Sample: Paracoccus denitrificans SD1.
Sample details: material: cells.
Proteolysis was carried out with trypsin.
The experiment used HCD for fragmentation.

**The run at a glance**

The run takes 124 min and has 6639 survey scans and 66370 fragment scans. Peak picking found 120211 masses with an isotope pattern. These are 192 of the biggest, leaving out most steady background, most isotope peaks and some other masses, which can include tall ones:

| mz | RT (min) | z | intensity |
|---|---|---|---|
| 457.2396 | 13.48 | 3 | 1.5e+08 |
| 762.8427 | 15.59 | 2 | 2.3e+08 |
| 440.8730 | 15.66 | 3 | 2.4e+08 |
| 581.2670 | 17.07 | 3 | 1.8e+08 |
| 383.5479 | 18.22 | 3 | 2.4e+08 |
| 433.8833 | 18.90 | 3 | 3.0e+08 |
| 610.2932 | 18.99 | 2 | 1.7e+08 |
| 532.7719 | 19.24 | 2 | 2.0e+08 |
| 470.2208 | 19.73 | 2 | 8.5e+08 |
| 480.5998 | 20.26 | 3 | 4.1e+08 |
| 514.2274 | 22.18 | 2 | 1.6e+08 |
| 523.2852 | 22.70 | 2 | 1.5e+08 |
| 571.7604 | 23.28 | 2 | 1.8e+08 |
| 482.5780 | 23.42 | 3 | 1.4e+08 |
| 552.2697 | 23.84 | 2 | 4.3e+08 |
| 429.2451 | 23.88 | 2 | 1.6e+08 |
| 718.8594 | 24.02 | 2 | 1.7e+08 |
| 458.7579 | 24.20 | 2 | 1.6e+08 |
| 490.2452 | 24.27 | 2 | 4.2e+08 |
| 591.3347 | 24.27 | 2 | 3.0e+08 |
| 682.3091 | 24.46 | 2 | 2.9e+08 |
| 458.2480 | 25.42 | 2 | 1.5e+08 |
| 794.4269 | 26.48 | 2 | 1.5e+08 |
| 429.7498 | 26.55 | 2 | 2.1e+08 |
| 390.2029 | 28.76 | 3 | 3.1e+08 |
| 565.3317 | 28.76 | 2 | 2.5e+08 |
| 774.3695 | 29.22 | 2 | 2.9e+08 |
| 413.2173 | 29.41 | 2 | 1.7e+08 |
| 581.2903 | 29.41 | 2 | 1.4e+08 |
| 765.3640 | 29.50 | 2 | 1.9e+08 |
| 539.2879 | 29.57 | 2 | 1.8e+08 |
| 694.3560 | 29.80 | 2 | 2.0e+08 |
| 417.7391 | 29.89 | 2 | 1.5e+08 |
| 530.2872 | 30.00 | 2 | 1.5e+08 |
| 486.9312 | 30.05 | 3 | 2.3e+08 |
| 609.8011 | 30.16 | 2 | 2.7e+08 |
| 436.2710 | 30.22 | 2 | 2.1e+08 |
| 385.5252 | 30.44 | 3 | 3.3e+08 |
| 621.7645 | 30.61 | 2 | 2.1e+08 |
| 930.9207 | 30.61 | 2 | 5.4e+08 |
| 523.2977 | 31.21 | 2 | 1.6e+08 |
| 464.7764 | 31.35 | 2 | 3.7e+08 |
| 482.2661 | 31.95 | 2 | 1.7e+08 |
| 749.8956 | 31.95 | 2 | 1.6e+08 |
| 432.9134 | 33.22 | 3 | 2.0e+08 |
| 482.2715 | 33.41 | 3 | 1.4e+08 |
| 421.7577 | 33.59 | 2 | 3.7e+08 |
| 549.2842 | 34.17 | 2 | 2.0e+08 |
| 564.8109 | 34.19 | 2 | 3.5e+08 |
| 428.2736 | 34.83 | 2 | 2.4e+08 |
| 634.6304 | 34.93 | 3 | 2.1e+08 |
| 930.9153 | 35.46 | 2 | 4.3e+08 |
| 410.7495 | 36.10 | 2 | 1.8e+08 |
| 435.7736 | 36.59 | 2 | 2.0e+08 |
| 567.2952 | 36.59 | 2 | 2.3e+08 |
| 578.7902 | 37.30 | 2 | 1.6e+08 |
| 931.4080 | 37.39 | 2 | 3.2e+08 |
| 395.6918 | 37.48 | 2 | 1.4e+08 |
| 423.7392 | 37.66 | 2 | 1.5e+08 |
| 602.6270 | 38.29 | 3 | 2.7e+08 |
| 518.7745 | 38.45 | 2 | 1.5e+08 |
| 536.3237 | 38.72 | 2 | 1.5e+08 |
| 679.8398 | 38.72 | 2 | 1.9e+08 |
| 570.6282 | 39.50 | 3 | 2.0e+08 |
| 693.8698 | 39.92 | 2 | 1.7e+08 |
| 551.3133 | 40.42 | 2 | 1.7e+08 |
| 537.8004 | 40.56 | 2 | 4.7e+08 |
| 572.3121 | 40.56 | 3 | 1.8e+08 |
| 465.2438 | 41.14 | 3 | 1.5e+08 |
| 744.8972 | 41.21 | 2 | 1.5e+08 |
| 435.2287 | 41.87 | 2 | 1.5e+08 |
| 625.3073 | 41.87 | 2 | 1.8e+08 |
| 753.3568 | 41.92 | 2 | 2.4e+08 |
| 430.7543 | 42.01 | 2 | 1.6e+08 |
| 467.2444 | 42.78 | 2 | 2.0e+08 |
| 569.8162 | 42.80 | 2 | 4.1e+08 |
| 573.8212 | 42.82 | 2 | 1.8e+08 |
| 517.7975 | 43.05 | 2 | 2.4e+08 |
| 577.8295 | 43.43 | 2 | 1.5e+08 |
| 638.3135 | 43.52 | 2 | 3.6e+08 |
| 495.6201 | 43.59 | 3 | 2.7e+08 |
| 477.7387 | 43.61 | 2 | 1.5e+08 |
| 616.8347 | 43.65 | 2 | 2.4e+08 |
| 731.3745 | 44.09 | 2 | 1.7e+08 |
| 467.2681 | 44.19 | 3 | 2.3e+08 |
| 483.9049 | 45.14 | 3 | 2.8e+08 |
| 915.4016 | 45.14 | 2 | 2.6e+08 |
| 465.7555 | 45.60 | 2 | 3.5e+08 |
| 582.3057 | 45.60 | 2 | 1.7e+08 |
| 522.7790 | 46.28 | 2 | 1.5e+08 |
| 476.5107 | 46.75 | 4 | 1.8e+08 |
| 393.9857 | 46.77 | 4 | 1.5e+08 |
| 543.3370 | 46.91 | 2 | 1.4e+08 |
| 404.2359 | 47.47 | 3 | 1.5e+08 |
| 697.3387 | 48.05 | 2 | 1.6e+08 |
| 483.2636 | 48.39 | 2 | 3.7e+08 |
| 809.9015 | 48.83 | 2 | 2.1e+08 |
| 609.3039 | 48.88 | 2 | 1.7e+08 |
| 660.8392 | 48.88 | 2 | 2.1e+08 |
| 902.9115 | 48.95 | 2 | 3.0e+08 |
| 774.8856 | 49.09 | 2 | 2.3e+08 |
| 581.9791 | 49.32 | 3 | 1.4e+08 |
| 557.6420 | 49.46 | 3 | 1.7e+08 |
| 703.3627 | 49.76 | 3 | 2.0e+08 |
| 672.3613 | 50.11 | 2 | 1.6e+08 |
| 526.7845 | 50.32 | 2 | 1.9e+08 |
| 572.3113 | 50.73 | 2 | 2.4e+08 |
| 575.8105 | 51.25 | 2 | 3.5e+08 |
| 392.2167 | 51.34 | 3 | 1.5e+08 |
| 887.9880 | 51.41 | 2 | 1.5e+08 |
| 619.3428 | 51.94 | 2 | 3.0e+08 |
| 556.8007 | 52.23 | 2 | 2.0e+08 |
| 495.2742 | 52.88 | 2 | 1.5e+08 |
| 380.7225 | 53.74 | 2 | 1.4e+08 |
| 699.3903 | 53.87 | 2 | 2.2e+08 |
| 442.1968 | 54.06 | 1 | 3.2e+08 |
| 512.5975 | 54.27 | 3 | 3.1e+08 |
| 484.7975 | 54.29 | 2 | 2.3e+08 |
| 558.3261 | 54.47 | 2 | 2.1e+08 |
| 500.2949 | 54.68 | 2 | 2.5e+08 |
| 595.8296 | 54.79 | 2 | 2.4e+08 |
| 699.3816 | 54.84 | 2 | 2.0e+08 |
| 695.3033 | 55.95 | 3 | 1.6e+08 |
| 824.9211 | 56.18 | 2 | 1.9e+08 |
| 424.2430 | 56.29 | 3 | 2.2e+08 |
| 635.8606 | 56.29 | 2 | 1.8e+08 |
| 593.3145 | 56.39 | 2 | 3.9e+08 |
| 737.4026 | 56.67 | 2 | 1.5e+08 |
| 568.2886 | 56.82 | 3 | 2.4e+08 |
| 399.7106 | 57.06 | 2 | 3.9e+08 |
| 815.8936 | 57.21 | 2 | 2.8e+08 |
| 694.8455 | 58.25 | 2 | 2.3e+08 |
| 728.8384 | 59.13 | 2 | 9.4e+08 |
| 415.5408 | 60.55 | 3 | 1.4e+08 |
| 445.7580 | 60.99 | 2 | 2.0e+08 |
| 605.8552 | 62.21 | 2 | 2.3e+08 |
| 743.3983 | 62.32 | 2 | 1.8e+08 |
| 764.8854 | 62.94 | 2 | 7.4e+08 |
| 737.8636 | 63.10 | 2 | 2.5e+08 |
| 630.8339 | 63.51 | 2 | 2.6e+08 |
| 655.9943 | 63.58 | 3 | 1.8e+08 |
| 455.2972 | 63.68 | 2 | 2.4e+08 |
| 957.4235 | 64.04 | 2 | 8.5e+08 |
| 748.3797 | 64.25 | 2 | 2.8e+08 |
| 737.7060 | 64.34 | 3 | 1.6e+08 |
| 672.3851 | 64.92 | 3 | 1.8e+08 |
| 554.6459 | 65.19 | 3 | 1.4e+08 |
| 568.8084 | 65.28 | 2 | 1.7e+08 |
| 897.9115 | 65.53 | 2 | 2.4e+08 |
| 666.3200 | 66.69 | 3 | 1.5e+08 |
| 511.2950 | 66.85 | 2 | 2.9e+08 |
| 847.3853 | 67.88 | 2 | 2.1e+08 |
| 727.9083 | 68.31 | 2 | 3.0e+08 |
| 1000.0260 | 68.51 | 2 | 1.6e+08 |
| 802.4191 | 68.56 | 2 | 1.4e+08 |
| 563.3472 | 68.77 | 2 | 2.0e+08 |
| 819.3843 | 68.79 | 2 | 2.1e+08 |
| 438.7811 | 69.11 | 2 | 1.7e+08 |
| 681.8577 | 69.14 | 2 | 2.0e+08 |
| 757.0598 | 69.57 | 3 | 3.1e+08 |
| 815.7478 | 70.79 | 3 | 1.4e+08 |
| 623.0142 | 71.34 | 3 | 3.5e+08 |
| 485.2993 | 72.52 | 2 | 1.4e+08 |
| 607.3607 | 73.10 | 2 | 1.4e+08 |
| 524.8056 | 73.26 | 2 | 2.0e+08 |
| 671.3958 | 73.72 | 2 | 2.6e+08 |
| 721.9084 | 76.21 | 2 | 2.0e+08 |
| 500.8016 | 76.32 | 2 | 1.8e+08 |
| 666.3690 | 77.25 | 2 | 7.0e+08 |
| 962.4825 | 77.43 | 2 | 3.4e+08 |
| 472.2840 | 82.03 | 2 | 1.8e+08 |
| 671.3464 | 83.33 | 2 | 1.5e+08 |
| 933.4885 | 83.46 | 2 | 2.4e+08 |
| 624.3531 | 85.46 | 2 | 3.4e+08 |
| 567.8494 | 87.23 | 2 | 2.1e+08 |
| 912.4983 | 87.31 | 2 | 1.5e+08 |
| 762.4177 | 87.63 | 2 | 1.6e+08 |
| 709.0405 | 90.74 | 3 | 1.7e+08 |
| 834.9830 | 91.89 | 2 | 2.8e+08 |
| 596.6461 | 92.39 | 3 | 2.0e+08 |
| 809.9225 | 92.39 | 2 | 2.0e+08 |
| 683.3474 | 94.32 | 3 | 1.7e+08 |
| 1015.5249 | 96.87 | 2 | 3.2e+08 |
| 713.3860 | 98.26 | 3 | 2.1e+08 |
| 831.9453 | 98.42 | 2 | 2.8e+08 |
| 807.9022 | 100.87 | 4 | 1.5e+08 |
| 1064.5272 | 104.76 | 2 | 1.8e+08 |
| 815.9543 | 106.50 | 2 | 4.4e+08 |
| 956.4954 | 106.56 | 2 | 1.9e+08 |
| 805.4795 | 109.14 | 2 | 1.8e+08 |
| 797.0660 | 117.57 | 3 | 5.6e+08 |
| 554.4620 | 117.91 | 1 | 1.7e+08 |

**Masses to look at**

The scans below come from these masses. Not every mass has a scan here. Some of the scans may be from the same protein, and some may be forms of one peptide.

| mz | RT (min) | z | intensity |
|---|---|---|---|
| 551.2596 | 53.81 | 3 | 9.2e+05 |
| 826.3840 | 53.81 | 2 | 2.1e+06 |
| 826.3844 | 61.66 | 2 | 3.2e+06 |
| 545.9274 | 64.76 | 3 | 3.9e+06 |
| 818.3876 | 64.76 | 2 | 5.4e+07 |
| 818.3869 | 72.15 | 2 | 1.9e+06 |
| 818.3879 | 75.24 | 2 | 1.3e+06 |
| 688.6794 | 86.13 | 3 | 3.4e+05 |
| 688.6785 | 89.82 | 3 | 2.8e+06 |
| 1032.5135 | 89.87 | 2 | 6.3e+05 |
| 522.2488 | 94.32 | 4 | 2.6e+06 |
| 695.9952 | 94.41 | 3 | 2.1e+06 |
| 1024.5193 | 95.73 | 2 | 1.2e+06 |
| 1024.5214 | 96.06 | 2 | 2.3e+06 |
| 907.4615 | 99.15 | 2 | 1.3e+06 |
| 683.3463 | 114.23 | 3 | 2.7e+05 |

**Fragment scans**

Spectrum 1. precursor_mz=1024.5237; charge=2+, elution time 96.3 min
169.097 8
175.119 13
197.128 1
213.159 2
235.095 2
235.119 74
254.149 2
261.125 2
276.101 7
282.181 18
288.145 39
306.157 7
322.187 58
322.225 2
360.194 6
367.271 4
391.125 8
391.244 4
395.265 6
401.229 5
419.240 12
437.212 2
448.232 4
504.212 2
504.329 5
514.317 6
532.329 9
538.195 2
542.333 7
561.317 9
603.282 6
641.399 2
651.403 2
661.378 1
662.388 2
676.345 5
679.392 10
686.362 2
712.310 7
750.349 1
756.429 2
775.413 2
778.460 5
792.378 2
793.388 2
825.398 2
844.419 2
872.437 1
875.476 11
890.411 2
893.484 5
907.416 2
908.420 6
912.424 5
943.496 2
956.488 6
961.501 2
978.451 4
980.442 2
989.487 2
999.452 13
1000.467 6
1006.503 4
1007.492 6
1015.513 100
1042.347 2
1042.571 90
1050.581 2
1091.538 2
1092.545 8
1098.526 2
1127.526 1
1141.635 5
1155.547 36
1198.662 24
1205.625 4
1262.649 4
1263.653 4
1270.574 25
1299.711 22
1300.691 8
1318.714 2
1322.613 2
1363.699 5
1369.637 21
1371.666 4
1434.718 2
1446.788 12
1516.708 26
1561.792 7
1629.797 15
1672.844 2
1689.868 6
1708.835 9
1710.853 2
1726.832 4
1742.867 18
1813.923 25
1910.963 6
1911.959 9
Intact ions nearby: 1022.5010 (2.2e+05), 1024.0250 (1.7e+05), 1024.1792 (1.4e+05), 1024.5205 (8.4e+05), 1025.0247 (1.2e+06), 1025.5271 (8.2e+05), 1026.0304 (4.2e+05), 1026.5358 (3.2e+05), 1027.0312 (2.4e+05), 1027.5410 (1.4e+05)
Peak labels: 169.097: internal PA, 175.119: y1, 235.119: b2, 276.101: internal GSM, 282.181: internal PAL, 288.145: b3-H2O, 306.157: b3, 322.187: y2, 391.125: internal GSMD, 391.244: a4, 395.265: internal PALL, 401.229: b4-H2O, 419.240: b4, 437.212: y3, 504.329: a5, 514.317: b5-H2O, 532.329: b5, 542.333: internal PALLF, 641.399: internal PALLFV, 661.378: b6-H2O, 679.392: b6, 712.310: y6, 750.349: y14-NH3 2+, 778.460: b7, 825.398: y7, 875.476: b8-H2O, 893.484: b8, 912.424: y8, 999.452: y9, 1015.513: precursor-H2O 2+, 1098.526: y10, 1155.547: y11, 1205.625: b12-H2O, 1270.574: y12, 1318.714: b13-H2O, 1369.637: y13, 1516.708: y14, 1629.797: y15, 1708.835: b17-H2O, 1726.832: b17, 1742.867: y16, 1813.923: y17, 1910.963: y18, 1911.959: y18 M+1
Best candidate: HPALLFVDGVSSIGSMDFR
ID confidence: 90%
Alternative assignments: nothing close

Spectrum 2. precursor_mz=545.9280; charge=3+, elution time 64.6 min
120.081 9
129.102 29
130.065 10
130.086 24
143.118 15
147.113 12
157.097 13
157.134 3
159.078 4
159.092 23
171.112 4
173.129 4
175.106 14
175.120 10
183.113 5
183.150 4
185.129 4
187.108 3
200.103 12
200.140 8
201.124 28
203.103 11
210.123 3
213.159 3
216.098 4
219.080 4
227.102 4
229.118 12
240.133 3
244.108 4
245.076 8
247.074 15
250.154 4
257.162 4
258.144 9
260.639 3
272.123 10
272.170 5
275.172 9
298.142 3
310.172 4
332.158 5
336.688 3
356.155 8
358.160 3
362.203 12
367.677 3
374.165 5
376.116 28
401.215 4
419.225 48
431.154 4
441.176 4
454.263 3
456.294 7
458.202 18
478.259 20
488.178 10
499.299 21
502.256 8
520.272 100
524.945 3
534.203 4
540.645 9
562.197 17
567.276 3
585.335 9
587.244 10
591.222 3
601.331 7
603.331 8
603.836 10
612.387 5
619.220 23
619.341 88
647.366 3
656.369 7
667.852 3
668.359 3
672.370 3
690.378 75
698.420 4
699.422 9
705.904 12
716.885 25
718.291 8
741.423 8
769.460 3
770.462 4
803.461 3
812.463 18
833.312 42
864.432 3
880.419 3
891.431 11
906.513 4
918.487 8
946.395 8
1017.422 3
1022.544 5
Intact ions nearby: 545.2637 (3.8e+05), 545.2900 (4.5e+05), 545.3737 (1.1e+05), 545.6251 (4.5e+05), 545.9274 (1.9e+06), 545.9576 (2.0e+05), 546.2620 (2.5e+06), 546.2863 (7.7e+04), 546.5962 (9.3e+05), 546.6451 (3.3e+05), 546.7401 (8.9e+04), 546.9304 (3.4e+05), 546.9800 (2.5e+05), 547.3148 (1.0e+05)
Peak labels: 129.102: y1-H2O, 130.086: y1-NH3, 143.118: internal AV-CO, 147.113: y1, 157.097: internal GV, 157.134: internal IA-CO, 159.092: immonium W, 171.112: internal AV, 173.129: internal VT-CO, 183.113: internal VT-H2O, 185.129: internal IA, 201.124: internal VT, 216.098: internal SQ, 219.080: a2, 229.118: internal DI, 244.108: internal WG, 245.076: internal DE, 247.074: b2, 257.162: y2-H2O, 258.144: y2-NH3, 260.639: y5 2+, 272.123: internal GVD, 275.172: y2, 310.172: y6 2+, 336.688: y7-H2O 2+, 362.203: y3, 374.165: internal TGSQ, 376.116: b3, 401.215: y4-H2O, 419.225: y4, 431.154: internal DEW, 458.202: internal WGVD, 488.178: internal DEWG, 502.256: y5-H2O, 520.272: y5, 534.203: a4, 562.197: b4, 591.222: a5, 601.331: y6-H2O, 619.220: b5, 619.341: y6, 672.370: y7-H2O, 690.378: y7, 718.291: b6, 803.461: y8, 833.312: b7, 918.487: y9, 946.395: b8
Best candidate: MDEWGVDIAVTGSQK
ID confidence: 99%
Alternative assignments: nothing close
Another precursor seems to contribute: TTPEAIDHAIEALPR (3+, m/z 545.29): 175.120: y1, 203.103: b2, 272.170: y2, 456.294: y4, 585.335: y5, 698.420: y6, 769.460: y7, 906.513: y8

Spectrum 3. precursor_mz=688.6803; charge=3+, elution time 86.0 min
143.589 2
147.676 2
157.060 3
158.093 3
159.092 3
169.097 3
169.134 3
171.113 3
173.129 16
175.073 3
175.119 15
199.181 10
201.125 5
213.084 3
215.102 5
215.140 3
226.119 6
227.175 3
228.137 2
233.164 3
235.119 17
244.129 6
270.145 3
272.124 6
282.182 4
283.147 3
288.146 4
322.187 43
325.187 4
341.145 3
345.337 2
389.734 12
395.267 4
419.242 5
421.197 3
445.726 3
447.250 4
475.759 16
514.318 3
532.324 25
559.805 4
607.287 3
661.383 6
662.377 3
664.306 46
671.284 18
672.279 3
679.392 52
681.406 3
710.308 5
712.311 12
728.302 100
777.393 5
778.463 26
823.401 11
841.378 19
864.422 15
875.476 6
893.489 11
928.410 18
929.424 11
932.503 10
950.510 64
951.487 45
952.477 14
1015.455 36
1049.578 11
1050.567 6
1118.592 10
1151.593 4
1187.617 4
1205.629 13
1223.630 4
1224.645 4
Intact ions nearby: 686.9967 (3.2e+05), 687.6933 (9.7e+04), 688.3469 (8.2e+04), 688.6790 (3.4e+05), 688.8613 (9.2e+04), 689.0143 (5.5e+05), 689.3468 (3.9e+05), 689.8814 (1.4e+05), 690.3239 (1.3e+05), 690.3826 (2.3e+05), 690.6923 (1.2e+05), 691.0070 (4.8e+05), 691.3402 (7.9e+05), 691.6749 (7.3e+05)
Compared with scan 1, this peptide measures about 15.99 Da heavier. Shared peaks include that scan's b2, b4, b5, b6, b7, b8, y1 and y2. Shifted by that mass: that scan's y6 to 728.302, y7 to 841.378, y8 to 928.410, y9 to 1015.455.
Peak labels: 157.060: internal SS-H2O, 158.093: y1-NH3, 169.097: internal PA, 171.113: internal IG, 173.129: internal SI-CO, 175.073: internal SS, 175.119: y1, 199.181: internal LL-CO, 201.125: internal SI, 215.102: internal VD, 226.119: internal GVS-H2O, 227.175: internal LL, 235.119: b2, 244.129: internal GVS, 272.124: internal VDG, 282.182: internal PAL, 288.146: b3-H2O, 322.187: y2, 389.734: b7 2+, 395.267: internal PALL, 419.242: b4, 421.197: y7 2+, 447.250: b8 2+, 475.759: b9 2+, 514.318: b5-H2O, 532.324: b5, 559.805: b11-H2O 2+, 607.287: y5-CH4SO, 661.383: b6-H2O, 664.306: y6-CH4SO, 671.284: y5, 679.392: b6, 728.302: y6, 777.393: y7-CH4SO, 778.463: b7, 823.401: y15 2+, 841.378: y7, 864.422: y8-CH4SO, 875.476: b8-H2O, 893.489: b8, 928.410: y8, 932.503: b9-H2O, 950.510: b9, 1015.455: y9, 1049.578: b10, 1118.592: b11-H2O, 1205.629: b12-H2O, 1223.630: b12
Best candidate: HPALLFVDGVSSIGSM[Oxidation]DFR
ID confidence: 99%
Alternative assignments: nothing close

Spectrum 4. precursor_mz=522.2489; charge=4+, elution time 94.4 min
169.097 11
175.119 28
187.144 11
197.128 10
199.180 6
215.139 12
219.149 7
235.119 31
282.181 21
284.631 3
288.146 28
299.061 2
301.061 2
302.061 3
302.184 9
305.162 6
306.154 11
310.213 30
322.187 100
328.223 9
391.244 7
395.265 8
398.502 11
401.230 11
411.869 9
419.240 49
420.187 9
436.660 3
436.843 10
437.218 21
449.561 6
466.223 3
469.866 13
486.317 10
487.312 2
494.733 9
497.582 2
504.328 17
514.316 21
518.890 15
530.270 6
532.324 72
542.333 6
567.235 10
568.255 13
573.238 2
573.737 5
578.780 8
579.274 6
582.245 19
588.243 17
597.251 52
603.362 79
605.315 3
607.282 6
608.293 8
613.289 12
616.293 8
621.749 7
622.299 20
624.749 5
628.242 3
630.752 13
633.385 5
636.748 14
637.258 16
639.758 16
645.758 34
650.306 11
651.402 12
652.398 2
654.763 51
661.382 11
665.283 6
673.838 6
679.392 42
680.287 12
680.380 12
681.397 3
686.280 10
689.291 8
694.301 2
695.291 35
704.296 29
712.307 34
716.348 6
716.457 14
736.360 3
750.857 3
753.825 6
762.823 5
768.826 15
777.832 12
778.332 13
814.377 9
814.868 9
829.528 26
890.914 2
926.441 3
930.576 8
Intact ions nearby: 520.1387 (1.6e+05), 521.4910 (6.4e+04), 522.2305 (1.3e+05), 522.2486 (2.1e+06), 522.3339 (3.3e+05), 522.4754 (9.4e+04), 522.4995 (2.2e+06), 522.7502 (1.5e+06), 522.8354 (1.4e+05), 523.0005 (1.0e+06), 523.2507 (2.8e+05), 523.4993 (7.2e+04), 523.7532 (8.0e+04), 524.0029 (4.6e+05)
Relative to scan 1, this peptide measures about 37.93 Da heavier. Shared peaks include that scan's b3, b4, b5, b6, y1, y2, y3 and y6.
Peak labels: 169.097: internal PA, 175.119: y1, 235.119: b2, 282.181: internal PAL, 284.631: y4 2+, 288.146: b3-H2O, 305.162: y2-NH3, 306.154: b3, 322.187: y2, 391.244: a4, 395.265: internal PALL, 401.230: b4-H2O, 419.240: b4, 420.187: y3-NH3, 437.218: y3, 466.223: b8 2+, 494.733: b9 2+, 504.328: a5, 514.316: b5-H2O, 532.324: b5, 542.333: internal PALLF, 568.255: y4, 578.780: b11-H2O 2+, 622.299: b12-H2O 2+, 645.758: y12-H2O 2+, 651.402: a6, 654.763: y12 2+, 661.382: b6-H2O, 679.392: b6, 694.301: y6-H2O, 704.296: y13 2+, 712.307: y6, 716.348: b14 2+, 750.857: b15-H2O 2+, 768.826: y14-H2O 2+, 777.832: y14 2+, 778.332: y14 2+ M+1, 890.914: y16 2+, 926.441: y17 2+
Best candidate: HPALLFVDGVSSIGSMDFR with a calcium ion in place of two protons (+37.947 Da) (unlocalised)
ID confidence: 90%
Alternative assignments: nothing close

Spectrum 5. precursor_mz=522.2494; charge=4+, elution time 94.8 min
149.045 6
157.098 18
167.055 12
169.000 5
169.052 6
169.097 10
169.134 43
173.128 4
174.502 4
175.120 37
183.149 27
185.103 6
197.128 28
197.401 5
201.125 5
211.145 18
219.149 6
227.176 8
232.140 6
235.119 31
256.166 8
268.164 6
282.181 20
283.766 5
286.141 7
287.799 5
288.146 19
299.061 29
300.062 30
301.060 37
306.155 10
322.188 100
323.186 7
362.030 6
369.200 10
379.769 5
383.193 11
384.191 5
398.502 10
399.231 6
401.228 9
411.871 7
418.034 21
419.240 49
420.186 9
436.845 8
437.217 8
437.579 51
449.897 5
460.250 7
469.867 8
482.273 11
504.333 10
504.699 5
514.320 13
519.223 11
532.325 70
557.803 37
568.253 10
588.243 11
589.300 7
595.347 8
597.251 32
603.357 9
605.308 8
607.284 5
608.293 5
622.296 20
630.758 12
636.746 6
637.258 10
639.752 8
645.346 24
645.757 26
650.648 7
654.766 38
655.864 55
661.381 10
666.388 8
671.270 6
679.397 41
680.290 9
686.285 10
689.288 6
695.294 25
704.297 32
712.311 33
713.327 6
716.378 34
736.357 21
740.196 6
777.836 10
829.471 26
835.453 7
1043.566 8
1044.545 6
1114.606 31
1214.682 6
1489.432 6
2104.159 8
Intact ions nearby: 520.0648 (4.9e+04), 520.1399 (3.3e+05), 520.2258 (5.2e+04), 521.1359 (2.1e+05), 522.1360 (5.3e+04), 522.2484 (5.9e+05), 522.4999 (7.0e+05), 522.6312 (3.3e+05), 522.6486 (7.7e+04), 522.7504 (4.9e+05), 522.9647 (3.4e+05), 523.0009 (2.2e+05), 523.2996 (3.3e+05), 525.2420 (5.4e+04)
Same precursor as scan 4 and at about the same time. The peaks in common include that scan's y1, y2, y3, y4, y6, y12 2+, y13 2+ and y14 2+.
Peak labels: 175.120: y1, 235.119: b2, 282.181: internal PAL, 288.146: b3-H2O, 306.155: b3, 322.188: y2, 401.228: b4-H2O, 419.240: b4, 420.186: y3-NH3, 437.217: y3, 504.333: a5, 514.320: b5-H2O, 532.325: b5, 568.253: y4, 622.296: b12-H2O 2+, 645.757: y12-H2O 2+, 654.766: y12 2+, 661.381: b6-H2O, 679.397: b6, 695.294: y6-NH3, 704.297: y13 2+, 712.311: y6, 777.836: y14 2+
Best candidate: HPALLFVDGVSSIGSMDFR + a calcium ion in place of two protons (+37.947 Da) (site open)
ID confidence: 90%
Alternative assignments: nothing close

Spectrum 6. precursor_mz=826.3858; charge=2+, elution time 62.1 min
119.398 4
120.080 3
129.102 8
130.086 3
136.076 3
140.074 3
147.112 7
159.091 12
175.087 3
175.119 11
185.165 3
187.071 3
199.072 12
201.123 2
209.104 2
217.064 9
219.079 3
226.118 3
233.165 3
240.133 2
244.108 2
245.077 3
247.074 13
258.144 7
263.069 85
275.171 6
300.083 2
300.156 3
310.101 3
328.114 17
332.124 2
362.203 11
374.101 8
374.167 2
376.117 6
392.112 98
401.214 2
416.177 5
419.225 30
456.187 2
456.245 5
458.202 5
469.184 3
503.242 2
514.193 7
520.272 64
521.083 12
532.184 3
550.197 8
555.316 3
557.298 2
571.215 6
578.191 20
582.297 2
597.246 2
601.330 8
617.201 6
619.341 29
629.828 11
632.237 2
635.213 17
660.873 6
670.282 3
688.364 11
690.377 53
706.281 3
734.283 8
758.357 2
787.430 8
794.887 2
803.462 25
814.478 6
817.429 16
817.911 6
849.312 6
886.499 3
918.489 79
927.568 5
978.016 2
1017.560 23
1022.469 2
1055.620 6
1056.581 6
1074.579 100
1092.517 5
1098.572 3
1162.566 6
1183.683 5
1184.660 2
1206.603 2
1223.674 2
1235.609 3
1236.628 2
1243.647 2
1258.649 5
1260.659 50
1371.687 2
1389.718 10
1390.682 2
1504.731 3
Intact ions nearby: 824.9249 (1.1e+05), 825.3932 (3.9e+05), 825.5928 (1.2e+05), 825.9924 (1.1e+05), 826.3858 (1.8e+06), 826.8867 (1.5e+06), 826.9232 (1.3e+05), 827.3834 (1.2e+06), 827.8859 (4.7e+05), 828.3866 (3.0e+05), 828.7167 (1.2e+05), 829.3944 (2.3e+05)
Relative to scan 2, the neutral mass is about 15.99 Da heavier. The peaks in common include scan 2's y2, y3, y4, y5, y6, y7, y8 and y9. Moved by the same mass: scan 2's b2 to 263.069, b3 to 392.112, b4 to 578.191, b5 to 635.213, b6 to 734.283.
Peak labels: 129.102: y1-H2O, 130.086: y1-NH3, 147.112: y1, 159.091: immonium W, 199.072: b2-CH4SO, 201.123: internal VT, 244.108: internal WG, 245.077: internal DE, 258.144: y2-NH3, 263.069: b2, 275.171: y2, 300.156: internal DIA, 328.114: b3-CH4SO, 362.203: y3, 374.101: b3-H2O, 374.167: internal TGSQ, 392.112: b3, 401.214: y4-H2O, 419.225: y4, 458.202: internal WGVD, 503.242: y5-NH3, 514.193: b4-CH4SO, 520.272: y5, 550.197: a4, 571.215: b5-CH4SO, 578.191: b4, 601.330: y6-H2O, 617.201: b5-H2O, 619.341: y6, 635.213: b5, 670.282: b6-CH4SO, 690.377: y7, 734.283: b6, 803.462: y8, 849.312: b7, 918.489: y9, 1017.560: y10, 1074.579: y11, 1260.659: y12, 1371.687: y13-H2O, 1504.731: y14
Best candidate: M[Oxidation]DEWGVDIAVTGSQK
ID confidence: 99%
Alternative assignments: nothing close

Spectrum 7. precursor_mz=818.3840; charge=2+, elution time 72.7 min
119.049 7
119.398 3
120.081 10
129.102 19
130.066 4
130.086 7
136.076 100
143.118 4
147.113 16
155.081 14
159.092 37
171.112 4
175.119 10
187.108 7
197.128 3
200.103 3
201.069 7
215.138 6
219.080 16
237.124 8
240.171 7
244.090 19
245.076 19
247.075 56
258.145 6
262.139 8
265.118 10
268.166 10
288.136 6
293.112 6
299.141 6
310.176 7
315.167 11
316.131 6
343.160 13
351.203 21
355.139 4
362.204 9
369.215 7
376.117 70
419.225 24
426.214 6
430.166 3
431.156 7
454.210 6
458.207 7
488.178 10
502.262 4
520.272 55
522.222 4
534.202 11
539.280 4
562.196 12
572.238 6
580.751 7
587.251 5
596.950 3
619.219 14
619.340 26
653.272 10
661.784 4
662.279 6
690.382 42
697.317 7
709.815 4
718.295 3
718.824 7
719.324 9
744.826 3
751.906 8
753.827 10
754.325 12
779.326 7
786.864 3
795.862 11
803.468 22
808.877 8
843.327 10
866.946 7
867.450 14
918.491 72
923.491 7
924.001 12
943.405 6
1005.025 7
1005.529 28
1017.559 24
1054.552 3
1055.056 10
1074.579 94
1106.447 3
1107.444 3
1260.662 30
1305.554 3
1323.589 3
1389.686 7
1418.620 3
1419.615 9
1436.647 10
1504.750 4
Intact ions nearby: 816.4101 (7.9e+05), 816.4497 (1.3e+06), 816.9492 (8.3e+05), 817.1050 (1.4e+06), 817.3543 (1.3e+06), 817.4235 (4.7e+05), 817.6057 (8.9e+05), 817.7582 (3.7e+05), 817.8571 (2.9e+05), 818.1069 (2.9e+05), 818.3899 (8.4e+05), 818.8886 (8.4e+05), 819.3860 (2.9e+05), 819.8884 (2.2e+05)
Same neutral mass as scan 2, at another charge, but 8 min later. The peaks in common include scan 2's y1, y3, y4, y5, y6, y7, y8 and y9.
Peak labels: 129.102: y1-H2O, 130.086: y1-NH3, 143.118: internal AV-CO, 147.113: y1, 159.092: immonium W, 171.112: internal AV, 219.080: a2, 245.076: internal DE, 247.075: b2, 258.145: y2-NH3, 288.136: internal EW-CO, 316.131: internal EW, 362.204: y3, 376.117: b3, 419.225: y4, 431.156: internal DEW, 458.207: internal WGVD, 488.178: internal DEWG, 502.262: y5-H2O, 520.272: y5, 534.202: a4, 562.196: b4, 619.219: b5, 619.340: y6, 690.382: y7, 718.295: b6, 803.468: y8, 918.491: y9, 1017.559: y10, 1074.579: y11, 1260.662: y12
Best candidate: MDEWGVDIAVTGSQK
ID confidence: 99%
Alternative assignments: nothing close

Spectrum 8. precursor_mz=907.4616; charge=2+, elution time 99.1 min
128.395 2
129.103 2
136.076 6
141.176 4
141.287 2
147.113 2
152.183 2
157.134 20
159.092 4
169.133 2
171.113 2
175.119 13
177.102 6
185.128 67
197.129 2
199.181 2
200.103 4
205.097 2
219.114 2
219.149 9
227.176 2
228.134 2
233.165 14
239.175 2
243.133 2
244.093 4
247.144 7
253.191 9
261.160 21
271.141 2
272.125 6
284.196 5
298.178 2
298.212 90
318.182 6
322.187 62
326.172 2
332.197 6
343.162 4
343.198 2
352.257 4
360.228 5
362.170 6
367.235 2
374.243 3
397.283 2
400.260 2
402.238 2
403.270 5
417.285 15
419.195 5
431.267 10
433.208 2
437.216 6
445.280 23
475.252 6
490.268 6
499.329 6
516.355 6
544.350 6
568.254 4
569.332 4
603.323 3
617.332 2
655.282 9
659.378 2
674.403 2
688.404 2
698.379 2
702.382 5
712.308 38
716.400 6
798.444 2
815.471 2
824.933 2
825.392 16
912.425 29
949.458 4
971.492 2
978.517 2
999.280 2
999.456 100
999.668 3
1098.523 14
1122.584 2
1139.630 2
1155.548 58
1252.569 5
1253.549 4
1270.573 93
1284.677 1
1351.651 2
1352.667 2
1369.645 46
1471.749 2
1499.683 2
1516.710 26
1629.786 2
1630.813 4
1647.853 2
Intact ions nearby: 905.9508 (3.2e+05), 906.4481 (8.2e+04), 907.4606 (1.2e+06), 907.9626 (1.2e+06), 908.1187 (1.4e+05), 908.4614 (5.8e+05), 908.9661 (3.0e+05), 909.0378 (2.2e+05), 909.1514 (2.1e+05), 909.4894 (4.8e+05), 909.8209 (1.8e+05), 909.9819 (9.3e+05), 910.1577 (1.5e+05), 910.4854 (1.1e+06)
Against scan 1, the neutral mass is about 234.12 Da lighter. Recurring here: scan 1's y8, y9, y10, y11, y12, y13, y14 and y15. Shifted by that mass: scan 1's b5 to 298.212 (b3 here), b6 to 445.280 (b4 here).
Peak labels: 157.134: a2, 171.113: internal IG, 175.119: y1, 185.128: b2, 199.181: internal LL-CO, 219.149: internal FV-CO, 227.176: internal LL, 233.165: internal LF-CO, 247.144: internal FV, 261.160: internal LF, 272.125: internal VDG, 298.212: b3, 322.187: y2, 360.228: internal LFV, 362.170: internal FVD, 374.243: internal LLF, 417.285: a4, 419.195: internal FVDG, 437.216: y3, 445.280: b4, 475.252: internal LFVD, 516.355: a5, 544.350: b5, 568.254: y4, 655.282: y5, 659.378: b6, 688.404: a7, 712.308: y6, 716.400: b7, 815.471: b8, 825.392: y7, 912.425: y8, 999.456: y9, 1098.523: y10, 1155.548: y11, 1252.569: y12-H2O, 1253.549: y12-NH3, 1270.573: y12, 1369.645: y13, 1499.683: y14-NH3, 1516.710: y14, 1629.786: y15
Best candidate: ALLFVDGVSSIGSMDFR
ID confidence: 99%
Alternative assignments: nothing close

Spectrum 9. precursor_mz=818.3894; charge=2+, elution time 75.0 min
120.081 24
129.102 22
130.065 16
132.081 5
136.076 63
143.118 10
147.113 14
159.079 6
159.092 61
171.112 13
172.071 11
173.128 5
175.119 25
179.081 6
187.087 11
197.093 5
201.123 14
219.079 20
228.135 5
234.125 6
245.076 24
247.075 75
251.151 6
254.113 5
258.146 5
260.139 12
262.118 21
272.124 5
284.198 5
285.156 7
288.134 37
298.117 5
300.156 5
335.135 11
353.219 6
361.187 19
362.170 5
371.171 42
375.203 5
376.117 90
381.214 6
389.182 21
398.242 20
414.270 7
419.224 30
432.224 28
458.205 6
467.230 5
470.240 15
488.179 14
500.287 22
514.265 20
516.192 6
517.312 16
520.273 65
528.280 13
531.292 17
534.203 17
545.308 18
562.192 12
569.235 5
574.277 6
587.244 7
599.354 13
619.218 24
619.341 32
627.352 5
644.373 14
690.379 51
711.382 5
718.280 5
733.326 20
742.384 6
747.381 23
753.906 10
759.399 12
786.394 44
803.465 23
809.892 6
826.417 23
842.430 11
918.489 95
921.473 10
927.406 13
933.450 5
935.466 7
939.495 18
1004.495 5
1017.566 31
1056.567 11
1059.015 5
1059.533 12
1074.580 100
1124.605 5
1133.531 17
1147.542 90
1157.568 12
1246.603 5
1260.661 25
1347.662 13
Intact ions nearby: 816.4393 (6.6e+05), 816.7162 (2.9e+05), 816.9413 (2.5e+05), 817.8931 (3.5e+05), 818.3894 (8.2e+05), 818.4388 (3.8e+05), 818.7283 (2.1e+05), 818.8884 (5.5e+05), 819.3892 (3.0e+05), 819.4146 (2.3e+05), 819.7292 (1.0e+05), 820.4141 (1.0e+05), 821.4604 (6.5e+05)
Same neutral mass as scan 2, at another charge, but 10 min later. Recurring here: scan 2's b6, y1, y4, y5, y6, y7, y8 and y9.
Peak labels: 129.102: y1-H2O, 143.118: internal AV-CO, 147.113: y1, 159.092: immonium W, 171.112: internal AV, 173.128: internal VT-CO, 201.123: internal VT, 219.079: a2, 245.076: internal DE, 247.075: b2, 258.146: y2-NH3, 272.124: internal GVD, 284.198: internal IAV, 300.156: internal DIA, 376.117: b3, 419.224: y4, 458.205: internal WGVD, 488.179: internal DEWG, 520.273: y5, 534.203: a4, 562.192: b4, 619.218: b5, 619.341: y6, 690.379: y7, 718.280: b6, 803.465: y8, 918.489: y9, 1017.566: y10, 1056.567: y11-H2O, 1074.580: y11, 1260.661: y12
Best candidate: MDEWGVDIAVTGSQK
ID confidence: 99%
Alternative assignments: nothing close

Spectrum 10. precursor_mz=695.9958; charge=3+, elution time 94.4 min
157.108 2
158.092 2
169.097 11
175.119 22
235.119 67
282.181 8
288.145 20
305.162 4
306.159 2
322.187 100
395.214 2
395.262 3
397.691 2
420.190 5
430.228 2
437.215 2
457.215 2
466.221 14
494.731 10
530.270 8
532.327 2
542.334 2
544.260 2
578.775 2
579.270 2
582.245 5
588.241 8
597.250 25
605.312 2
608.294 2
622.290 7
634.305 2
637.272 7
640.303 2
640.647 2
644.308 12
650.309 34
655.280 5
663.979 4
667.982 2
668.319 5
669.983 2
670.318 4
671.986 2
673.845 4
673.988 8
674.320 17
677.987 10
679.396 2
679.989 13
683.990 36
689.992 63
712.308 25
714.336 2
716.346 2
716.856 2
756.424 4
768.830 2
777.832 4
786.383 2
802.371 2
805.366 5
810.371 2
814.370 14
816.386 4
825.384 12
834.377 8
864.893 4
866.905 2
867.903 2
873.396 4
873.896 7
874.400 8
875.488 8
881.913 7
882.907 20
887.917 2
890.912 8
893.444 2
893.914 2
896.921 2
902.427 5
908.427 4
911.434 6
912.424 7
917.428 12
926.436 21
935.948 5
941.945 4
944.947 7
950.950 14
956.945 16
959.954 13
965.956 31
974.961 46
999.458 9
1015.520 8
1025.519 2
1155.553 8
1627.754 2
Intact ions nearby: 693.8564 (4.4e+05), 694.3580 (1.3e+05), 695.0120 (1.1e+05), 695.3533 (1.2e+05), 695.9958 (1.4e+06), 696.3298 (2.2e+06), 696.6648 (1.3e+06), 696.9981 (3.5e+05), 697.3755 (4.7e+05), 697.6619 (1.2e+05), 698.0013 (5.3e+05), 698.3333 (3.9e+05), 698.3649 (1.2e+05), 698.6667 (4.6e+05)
Same neutral mass as scan 4, at another charge and at about the same time. Recurring here: that scan's b14 2+, y1, y2, y3, y6, y14 2+, y16 2+ and y17 2+.
Peak labels: 157.108: y1-H2O, 158.092: y1-NH3, 169.097: internal PA, 175.119: y1, 235.119: b2, 282.181: internal PAL, 288.145: b3-H2O, 305.162: y2-NH3, 306.159: b3, 322.187: y2, 420.190: y3-NH3, 437.215: y3, 457.215: b8-H2O 2+, 466.221: b8 2+, 494.731: b9 2+, 532.327: b5, 542.334: internal PALLF, 544.260: b10 2+, 578.775: b11-H2O 2+, 622.290: b12-H2O 2+, 637.272: y5-H2O, 650.309: y18 3+, 655.280: y5, 679.396: b6, 689.992: precursor-H2O 3+, 712.308: y6, 716.346: b14 2+, 768.830: y14-H2O 2+, 777.832: y14 2+, 816.386: b16-H2O 2+, 825.384: y7, 834.377: y15 2+, 873.896: b17-H2O 2+, 874.400: b17-H2O 2+ M+1, 881.913: y16-H2O 2+, 882.907: b17 2+, 890.912: y16 2+, 912.424: y8, 917.428: y17-H2O 2+, 926.436: y17 2+, 965.956: y18-H2O 2+, 974.961: y18 2+, 999.458: y9, 1155.553: y11
Best candidate: HPALLFVDGVSSIGSMDFR with a calcium ion in place of two protons (+37.947 Da); the site is not settled
ID confidence: 90%
Alternative assignments: nothing close

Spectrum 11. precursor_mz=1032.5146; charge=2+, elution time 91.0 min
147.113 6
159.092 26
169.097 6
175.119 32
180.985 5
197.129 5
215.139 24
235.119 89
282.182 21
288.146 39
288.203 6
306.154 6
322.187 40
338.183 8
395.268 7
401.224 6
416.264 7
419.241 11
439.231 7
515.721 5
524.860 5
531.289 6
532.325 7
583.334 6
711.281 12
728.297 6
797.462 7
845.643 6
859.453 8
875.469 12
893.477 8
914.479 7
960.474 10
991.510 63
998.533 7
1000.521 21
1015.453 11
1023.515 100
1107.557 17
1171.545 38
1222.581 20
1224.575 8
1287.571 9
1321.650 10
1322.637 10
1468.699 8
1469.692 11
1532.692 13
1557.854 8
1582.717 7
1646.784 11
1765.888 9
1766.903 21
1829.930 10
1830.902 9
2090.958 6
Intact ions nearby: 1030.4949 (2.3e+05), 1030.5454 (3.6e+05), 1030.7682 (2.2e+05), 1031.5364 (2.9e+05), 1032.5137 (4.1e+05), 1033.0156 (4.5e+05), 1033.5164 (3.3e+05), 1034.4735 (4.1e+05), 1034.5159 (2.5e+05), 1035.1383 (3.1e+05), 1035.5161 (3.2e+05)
Same neutral mass as scan 3, at another charge, but 5 min later. Recurring here: scan 3's b2, b4, b5, b8, y1, y2, y6 and y9.
Peak labels: 169.097: internal PA, 175.119: y1, 235.119: b2, 282.182: internal PAL, 288.146: b3-H2O, 306.154: b3, 322.187: y2, 395.268: internal PALL, 401.224: b4-H2O, 419.241: b4, 532.325: b5, 711.281: y6-NH3, 728.297: y6, 875.469: b8-H2O, 893.477: b8, 1000.521: precursor-CH4SO 2+, 1015.453: y9, 1023.515: precursor-H2O 2+, 1171.545: y11, 1468.699: y14-CH4SO, 1469.692: y14-CH4SO M+1, 1532.692: y14, 1829.930: y17
Best candidate: HPALLFVDGVSSIGSM[Oxidation]DFR
ID confidence: 99%
Alternative assignments: nothing close

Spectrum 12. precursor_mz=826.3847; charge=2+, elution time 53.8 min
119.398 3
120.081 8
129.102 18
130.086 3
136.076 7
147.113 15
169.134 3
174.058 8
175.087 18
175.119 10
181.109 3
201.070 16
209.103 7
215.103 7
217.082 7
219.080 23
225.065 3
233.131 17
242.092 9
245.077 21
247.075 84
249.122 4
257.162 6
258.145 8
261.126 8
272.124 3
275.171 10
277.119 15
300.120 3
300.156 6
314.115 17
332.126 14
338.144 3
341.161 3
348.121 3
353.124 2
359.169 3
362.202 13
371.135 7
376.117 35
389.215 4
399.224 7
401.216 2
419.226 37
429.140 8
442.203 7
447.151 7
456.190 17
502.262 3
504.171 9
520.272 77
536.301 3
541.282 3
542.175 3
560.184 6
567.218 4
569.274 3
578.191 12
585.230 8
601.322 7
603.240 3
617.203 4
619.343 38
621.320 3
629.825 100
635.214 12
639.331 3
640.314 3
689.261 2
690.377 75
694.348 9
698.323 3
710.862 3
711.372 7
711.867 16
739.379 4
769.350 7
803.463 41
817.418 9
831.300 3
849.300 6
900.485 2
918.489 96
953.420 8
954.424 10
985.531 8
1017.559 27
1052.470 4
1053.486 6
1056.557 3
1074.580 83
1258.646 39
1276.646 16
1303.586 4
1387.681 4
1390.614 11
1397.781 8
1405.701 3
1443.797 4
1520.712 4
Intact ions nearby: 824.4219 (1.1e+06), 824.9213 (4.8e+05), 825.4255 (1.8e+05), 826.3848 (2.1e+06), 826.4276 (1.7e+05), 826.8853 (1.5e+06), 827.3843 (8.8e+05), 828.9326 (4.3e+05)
Same precursor as scan 6, but 8 min earlier. A modification may sit on another residue here, which would move the fragments between the two sites. Shared peaks include scan 6's y4, y5, y6, y7, y8, y9, y10 and y11.
Peak labels: 129.102: y1-H2O, 130.086: y1-NH3, 147.113: y1, 215.103: internal VD, 217.082: internal DE-CO, 219.080: a2, 245.077: internal DE, 247.075: b2, 257.162: y2-H2O, 258.145: y2-NH3, 272.124: internal GVD, 275.171: y2, 300.156: internal DIA, 314.115: internal EW[Oxidation]-H2O, 332.126: internal EW[Oxidation], 348.121: a3, 359.169: internal W[Oxidation]GV, 362.202: y3, 376.117: b3, 399.224: internal VDIA, 401.216: y4-H2O, 419.226: y4, 429.140: internal DEW[Oxidation]-H2O, 447.151: internal DEW[Oxidation], 502.262: y5-H2O, 504.171: internal DEW[Oxidation]G, 520.272: y5, 560.184: b4-H2O, 578.191: b4, 617.203: b5-H2O, 619.343: y6, 629.825: y12-H2O 2+, 635.214: b5, 690.377: y7, 694.348: y13-H2O 2+, 803.463: y8, 831.300: b7-H2O, 849.300: b7, 900.485: y9-H2O, 918.489: y9, 1017.559: y10, 1074.580: y11, 1258.646: y12-H2O, 1276.646: y12, 1387.681: y13-H2O, 1405.701: y13, 1520.712: y14
Best candidate: MDEW[Oxidation]GVDIAVTGSQK
ID confidence: 99%
Alternative assignments: nothing close

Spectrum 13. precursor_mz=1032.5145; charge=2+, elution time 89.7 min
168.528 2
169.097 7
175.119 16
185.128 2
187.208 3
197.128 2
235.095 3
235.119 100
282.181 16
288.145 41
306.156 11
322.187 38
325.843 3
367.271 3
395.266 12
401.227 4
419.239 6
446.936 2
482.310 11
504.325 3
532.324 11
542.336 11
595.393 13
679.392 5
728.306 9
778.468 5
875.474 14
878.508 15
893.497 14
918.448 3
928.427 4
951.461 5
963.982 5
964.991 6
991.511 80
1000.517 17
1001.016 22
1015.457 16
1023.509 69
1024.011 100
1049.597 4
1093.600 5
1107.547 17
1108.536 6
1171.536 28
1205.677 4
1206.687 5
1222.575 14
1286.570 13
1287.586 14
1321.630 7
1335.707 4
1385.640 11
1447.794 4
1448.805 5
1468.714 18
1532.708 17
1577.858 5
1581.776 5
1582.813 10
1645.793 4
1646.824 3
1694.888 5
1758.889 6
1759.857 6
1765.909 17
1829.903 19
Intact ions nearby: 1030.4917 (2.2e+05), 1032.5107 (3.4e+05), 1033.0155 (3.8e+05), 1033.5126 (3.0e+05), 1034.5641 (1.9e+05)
Same precursor as scan 11. Shared peaks include scan 11's b8, y1, y2, y6, y9, y11, y14 and y17.
Peak labels: 169.097: internal PA, 175.119: y1, 185.128: internal AL, 235.119: b2, 282.181: internal PAL, 288.145: b3-H2O, 306.156: b3, 322.187: y2, 395.266: internal PALL, 401.227: b4-H2O, 419.239: b4, 532.324: b5, 542.336: internal PALLF, 679.392: b6, 728.306: y6, 778.468: b7, 875.474: b8-H2O, 893.497: b8, 928.427: y8, 951.461: y9-CH4SO, 963.982: y18 2+, 1000.517: precursor-CH4SO 2+, 1001.016: precursor-CH4SO 2+ M+1, 1015.457: y9, 1023.509: precursor-H2O 2+, 1024.011: precursor-NH3 2+, 1049.597: b10, 1107.547: y11-CH4SO, 1171.536: y11, 1222.575: y12-CH4SO, 1286.570: y12, 1385.640: y13, 1468.714: y14-CH4SO, 1532.708: y14, 1645.793: y15, 1694.888: y16-CH4SO, 1758.889: y16, 1765.909: y17-CH4SO, 1829.903: y17
Best candidate: HPALLFVDGVSSIGSM[Oxidation]DFR
ID confidence: 99%
Alternative assignments: nothing close

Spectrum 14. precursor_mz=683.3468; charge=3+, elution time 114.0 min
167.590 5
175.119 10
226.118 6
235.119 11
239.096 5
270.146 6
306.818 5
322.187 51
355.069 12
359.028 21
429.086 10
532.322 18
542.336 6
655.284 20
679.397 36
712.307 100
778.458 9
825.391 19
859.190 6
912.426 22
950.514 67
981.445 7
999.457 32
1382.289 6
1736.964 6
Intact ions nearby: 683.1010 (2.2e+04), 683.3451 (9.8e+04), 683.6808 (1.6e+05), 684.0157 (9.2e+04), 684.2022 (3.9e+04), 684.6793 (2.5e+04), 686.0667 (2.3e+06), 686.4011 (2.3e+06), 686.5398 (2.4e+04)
The same neutral mass as scan 1, at another charge, but 18 min later. The peaks in common include scan 1's b6, b7, y1, y2, y6, y7, y8 and y9.
Peak labels: 175.119: y1, 235.119: b2, 322.187: y2, 532.322: b5, 542.336: internal PALLF, 655.284: y5, 679.397: b6, 712.307: y6, 778.458: b7, 825.391: y7, 912.426: y8, 950.514: b9, 981.445: y9-H2O, 999.457: y9
Best candidate: HPALLFVDGVSSIGSMDFR
ID confidence: 99%
Alternative assignments: nothing close

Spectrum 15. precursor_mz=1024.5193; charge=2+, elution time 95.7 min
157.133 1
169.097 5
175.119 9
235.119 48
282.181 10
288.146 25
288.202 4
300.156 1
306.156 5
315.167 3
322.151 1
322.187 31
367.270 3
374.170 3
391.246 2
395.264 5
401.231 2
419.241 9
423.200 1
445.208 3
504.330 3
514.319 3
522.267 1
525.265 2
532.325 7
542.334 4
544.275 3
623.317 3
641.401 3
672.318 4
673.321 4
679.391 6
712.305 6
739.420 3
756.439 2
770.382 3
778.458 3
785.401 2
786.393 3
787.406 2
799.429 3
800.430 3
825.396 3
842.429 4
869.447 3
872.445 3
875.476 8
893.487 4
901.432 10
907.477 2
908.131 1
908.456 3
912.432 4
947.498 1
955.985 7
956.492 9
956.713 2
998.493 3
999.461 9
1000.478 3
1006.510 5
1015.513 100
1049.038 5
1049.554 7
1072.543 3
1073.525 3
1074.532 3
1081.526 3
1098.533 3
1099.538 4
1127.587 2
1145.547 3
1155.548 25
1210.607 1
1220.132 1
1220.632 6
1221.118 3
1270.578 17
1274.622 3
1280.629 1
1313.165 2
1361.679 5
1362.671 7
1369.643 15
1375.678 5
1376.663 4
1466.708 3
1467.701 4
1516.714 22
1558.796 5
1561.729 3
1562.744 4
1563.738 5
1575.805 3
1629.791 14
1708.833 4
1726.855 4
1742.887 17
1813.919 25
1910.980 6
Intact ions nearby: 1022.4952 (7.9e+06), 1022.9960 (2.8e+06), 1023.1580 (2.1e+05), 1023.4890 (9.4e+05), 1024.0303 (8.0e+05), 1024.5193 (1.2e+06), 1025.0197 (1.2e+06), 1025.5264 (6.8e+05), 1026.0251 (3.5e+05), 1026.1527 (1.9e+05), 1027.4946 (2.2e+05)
The same neutral mass as scan 14, at another charge, but 18 min earlier. Shared peaks include that scan's b6, b7, y1, y2, y6, y7, y8 and y9.
Peak labels: 169.097: internal PA, 175.119: y1, 235.119: b2, 282.181: internal PAL, 288.146: b3-H2O, 306.156: b3, 322.187: y2, 391.246: a4, 395.264: internal PALL, 401.231: b4-H2O, 419.241: b4, 504.330: a5, 514.319: b5-H2O, 532.325: b5, 542.334: internal PALLF, 641.401: internal PALLFV, 679.391: b6, 712.305: y6, 778.458: b7, 825.396: y7, 875.476: b8-H2O, 893.487: b8, 907.477: y17 2+, 912.432: y8, 955.985: y18 2+, 956.492: y18 2+ M+1, 999.461: y9, 1015.513: precursor-H2O 2+, 1098.533: y10, 1099.538: y10 M+1, 1155.548: y11, 1270.578: y12, 1369.643: y13, 1516.714: y14, 1629.791: y15, 1708.833: b17-H2O, 1726.855: b17, 1742.887: y16, 1813.919: y17, 1910.980: y18
Best candidate: HPALLFVDGVSSIGSMDFR
ID confidence: 99%
Alternative assignments: nothing close

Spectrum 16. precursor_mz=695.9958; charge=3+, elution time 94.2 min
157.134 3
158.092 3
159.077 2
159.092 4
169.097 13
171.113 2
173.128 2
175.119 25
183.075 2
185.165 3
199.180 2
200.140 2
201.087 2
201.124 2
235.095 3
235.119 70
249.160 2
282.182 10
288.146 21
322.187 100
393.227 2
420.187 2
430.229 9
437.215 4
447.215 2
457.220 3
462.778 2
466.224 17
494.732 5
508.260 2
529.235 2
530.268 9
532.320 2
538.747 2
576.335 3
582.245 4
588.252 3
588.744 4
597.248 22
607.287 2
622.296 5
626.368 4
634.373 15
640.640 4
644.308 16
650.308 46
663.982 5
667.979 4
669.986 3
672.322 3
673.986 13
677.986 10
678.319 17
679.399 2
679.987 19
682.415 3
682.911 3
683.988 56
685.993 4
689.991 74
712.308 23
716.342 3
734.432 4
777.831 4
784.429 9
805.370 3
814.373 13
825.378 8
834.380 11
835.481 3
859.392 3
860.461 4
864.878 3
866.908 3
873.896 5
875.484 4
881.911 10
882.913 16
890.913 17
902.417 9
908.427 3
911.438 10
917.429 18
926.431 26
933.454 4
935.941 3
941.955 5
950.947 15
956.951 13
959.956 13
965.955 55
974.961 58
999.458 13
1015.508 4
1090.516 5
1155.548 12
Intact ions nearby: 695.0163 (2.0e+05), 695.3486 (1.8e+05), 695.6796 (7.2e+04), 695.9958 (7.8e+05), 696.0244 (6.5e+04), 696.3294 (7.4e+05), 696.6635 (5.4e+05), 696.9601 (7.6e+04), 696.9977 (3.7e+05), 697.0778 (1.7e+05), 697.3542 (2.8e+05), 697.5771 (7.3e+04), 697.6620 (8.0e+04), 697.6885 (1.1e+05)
The same precursor as scan 10 and at about the same time. Shared peaks include scan 10's y9, y11, y14 2+, y15 2+, y16 2+, y17 2+, y18 2+ and y18 3+.
Peak labels: 158.092: y1-NH3, 169.097: internal PA, 171.113: internal IG, 173.128: internal SI-CO, 175.119: y1, 201.124: internal SI, 235.119: b2, 282.182: internal PAL, 288.146: b3-H2O, 322.187: y2, 420.187: y3-NH3, 437.215: y3, 457.220: b8-H2O 2+, 466.224: b8 2+, 494.732: b9 2+, 532.320: b5, 622.296: b12-H2O 2+, 650.308: y18 3+, 679.399: b6, 689.991: precursor-H2O 3+, 712.308: y6, 716.342: b14 2+, 777.831: y14 2+, 834.380: y15 2+, 873.896: b17-H2O 2+, 881.911: y16-H2O 2+, 882.913: b17 2+, 890.913: y16 2+, 917.429: y17-H2O 2+, 926.431: y17 2+, 965.955: y18-H2O 2+, 974.961: y18 2+, 999.458: y9, 1155.548: y11
Best candidate: HPALLFVDGVSSIGSMDFR and a calcium ion in place of two protons (+37.947 Da), position not fixed by the fragments
ID confidence: 90%
Alternative assignments: nothing close

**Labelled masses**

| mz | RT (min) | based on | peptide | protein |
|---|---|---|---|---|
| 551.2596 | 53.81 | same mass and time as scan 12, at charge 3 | MDEW[Oxidation]GVDIAVTGSQK | bhcA |
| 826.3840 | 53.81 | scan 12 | MDEW[Oxidation]GVDIAVTGSQK | bhcA |
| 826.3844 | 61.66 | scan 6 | M[Oxidation]DEWGVDIAVTGSQK | bhcA |
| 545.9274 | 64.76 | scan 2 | MDEWGVDIAVTGSQK | bhcA |
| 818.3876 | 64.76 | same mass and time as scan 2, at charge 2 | MDEWGVDIAVTGSQK | bhcA |
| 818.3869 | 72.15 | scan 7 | MDEWGVDIAVTGSQK | bhcA |
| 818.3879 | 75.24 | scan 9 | MDEWGVDIAVTGSQK | bhcA |
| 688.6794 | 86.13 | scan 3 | HPALLFVDGVSSIGSM[Oxidation]DFR | bhcA |
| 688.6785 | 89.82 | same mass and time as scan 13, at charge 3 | HPALLFVDGVSSIGSM[Oxidation]DFR | bhcA |
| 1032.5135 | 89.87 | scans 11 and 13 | HPALLFVDGVSSIGSM[Oxidation]DFR | bhcA |
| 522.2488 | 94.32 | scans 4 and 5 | HPALLFVDGVSSIGSMDFR with a calcium ion in place of two protons (+37.947 Da) (unlocalised) | bhcA |
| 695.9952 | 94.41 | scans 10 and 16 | HPALLFVDGVSSIGSMDFR and a calcium ion in place of two protons (+37.947 Da), position not fixed by the fragments | bhcA |
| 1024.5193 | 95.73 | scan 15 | HPALLFVDGVSSIGSMDFR | bhcA |
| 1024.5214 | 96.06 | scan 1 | HPALLFVDGVSSIGSMDFR | bhcA |
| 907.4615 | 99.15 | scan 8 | ALLFVDGVSSIGSMDFR | bhcA |
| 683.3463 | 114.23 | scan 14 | HPALLFVDGVSSIGSMDFR | bhcA |

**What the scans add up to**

- Scans 1, 2, 3, 4, 5, 6, 7, 8, 9, 10, 11, 12, 13, 14, 15 and 16: 3 peptides of L-aspartate--glyoxylate aminotransferase (bhcA, A1B8Z3). These scans cover residues 163-196 of its 396 residues.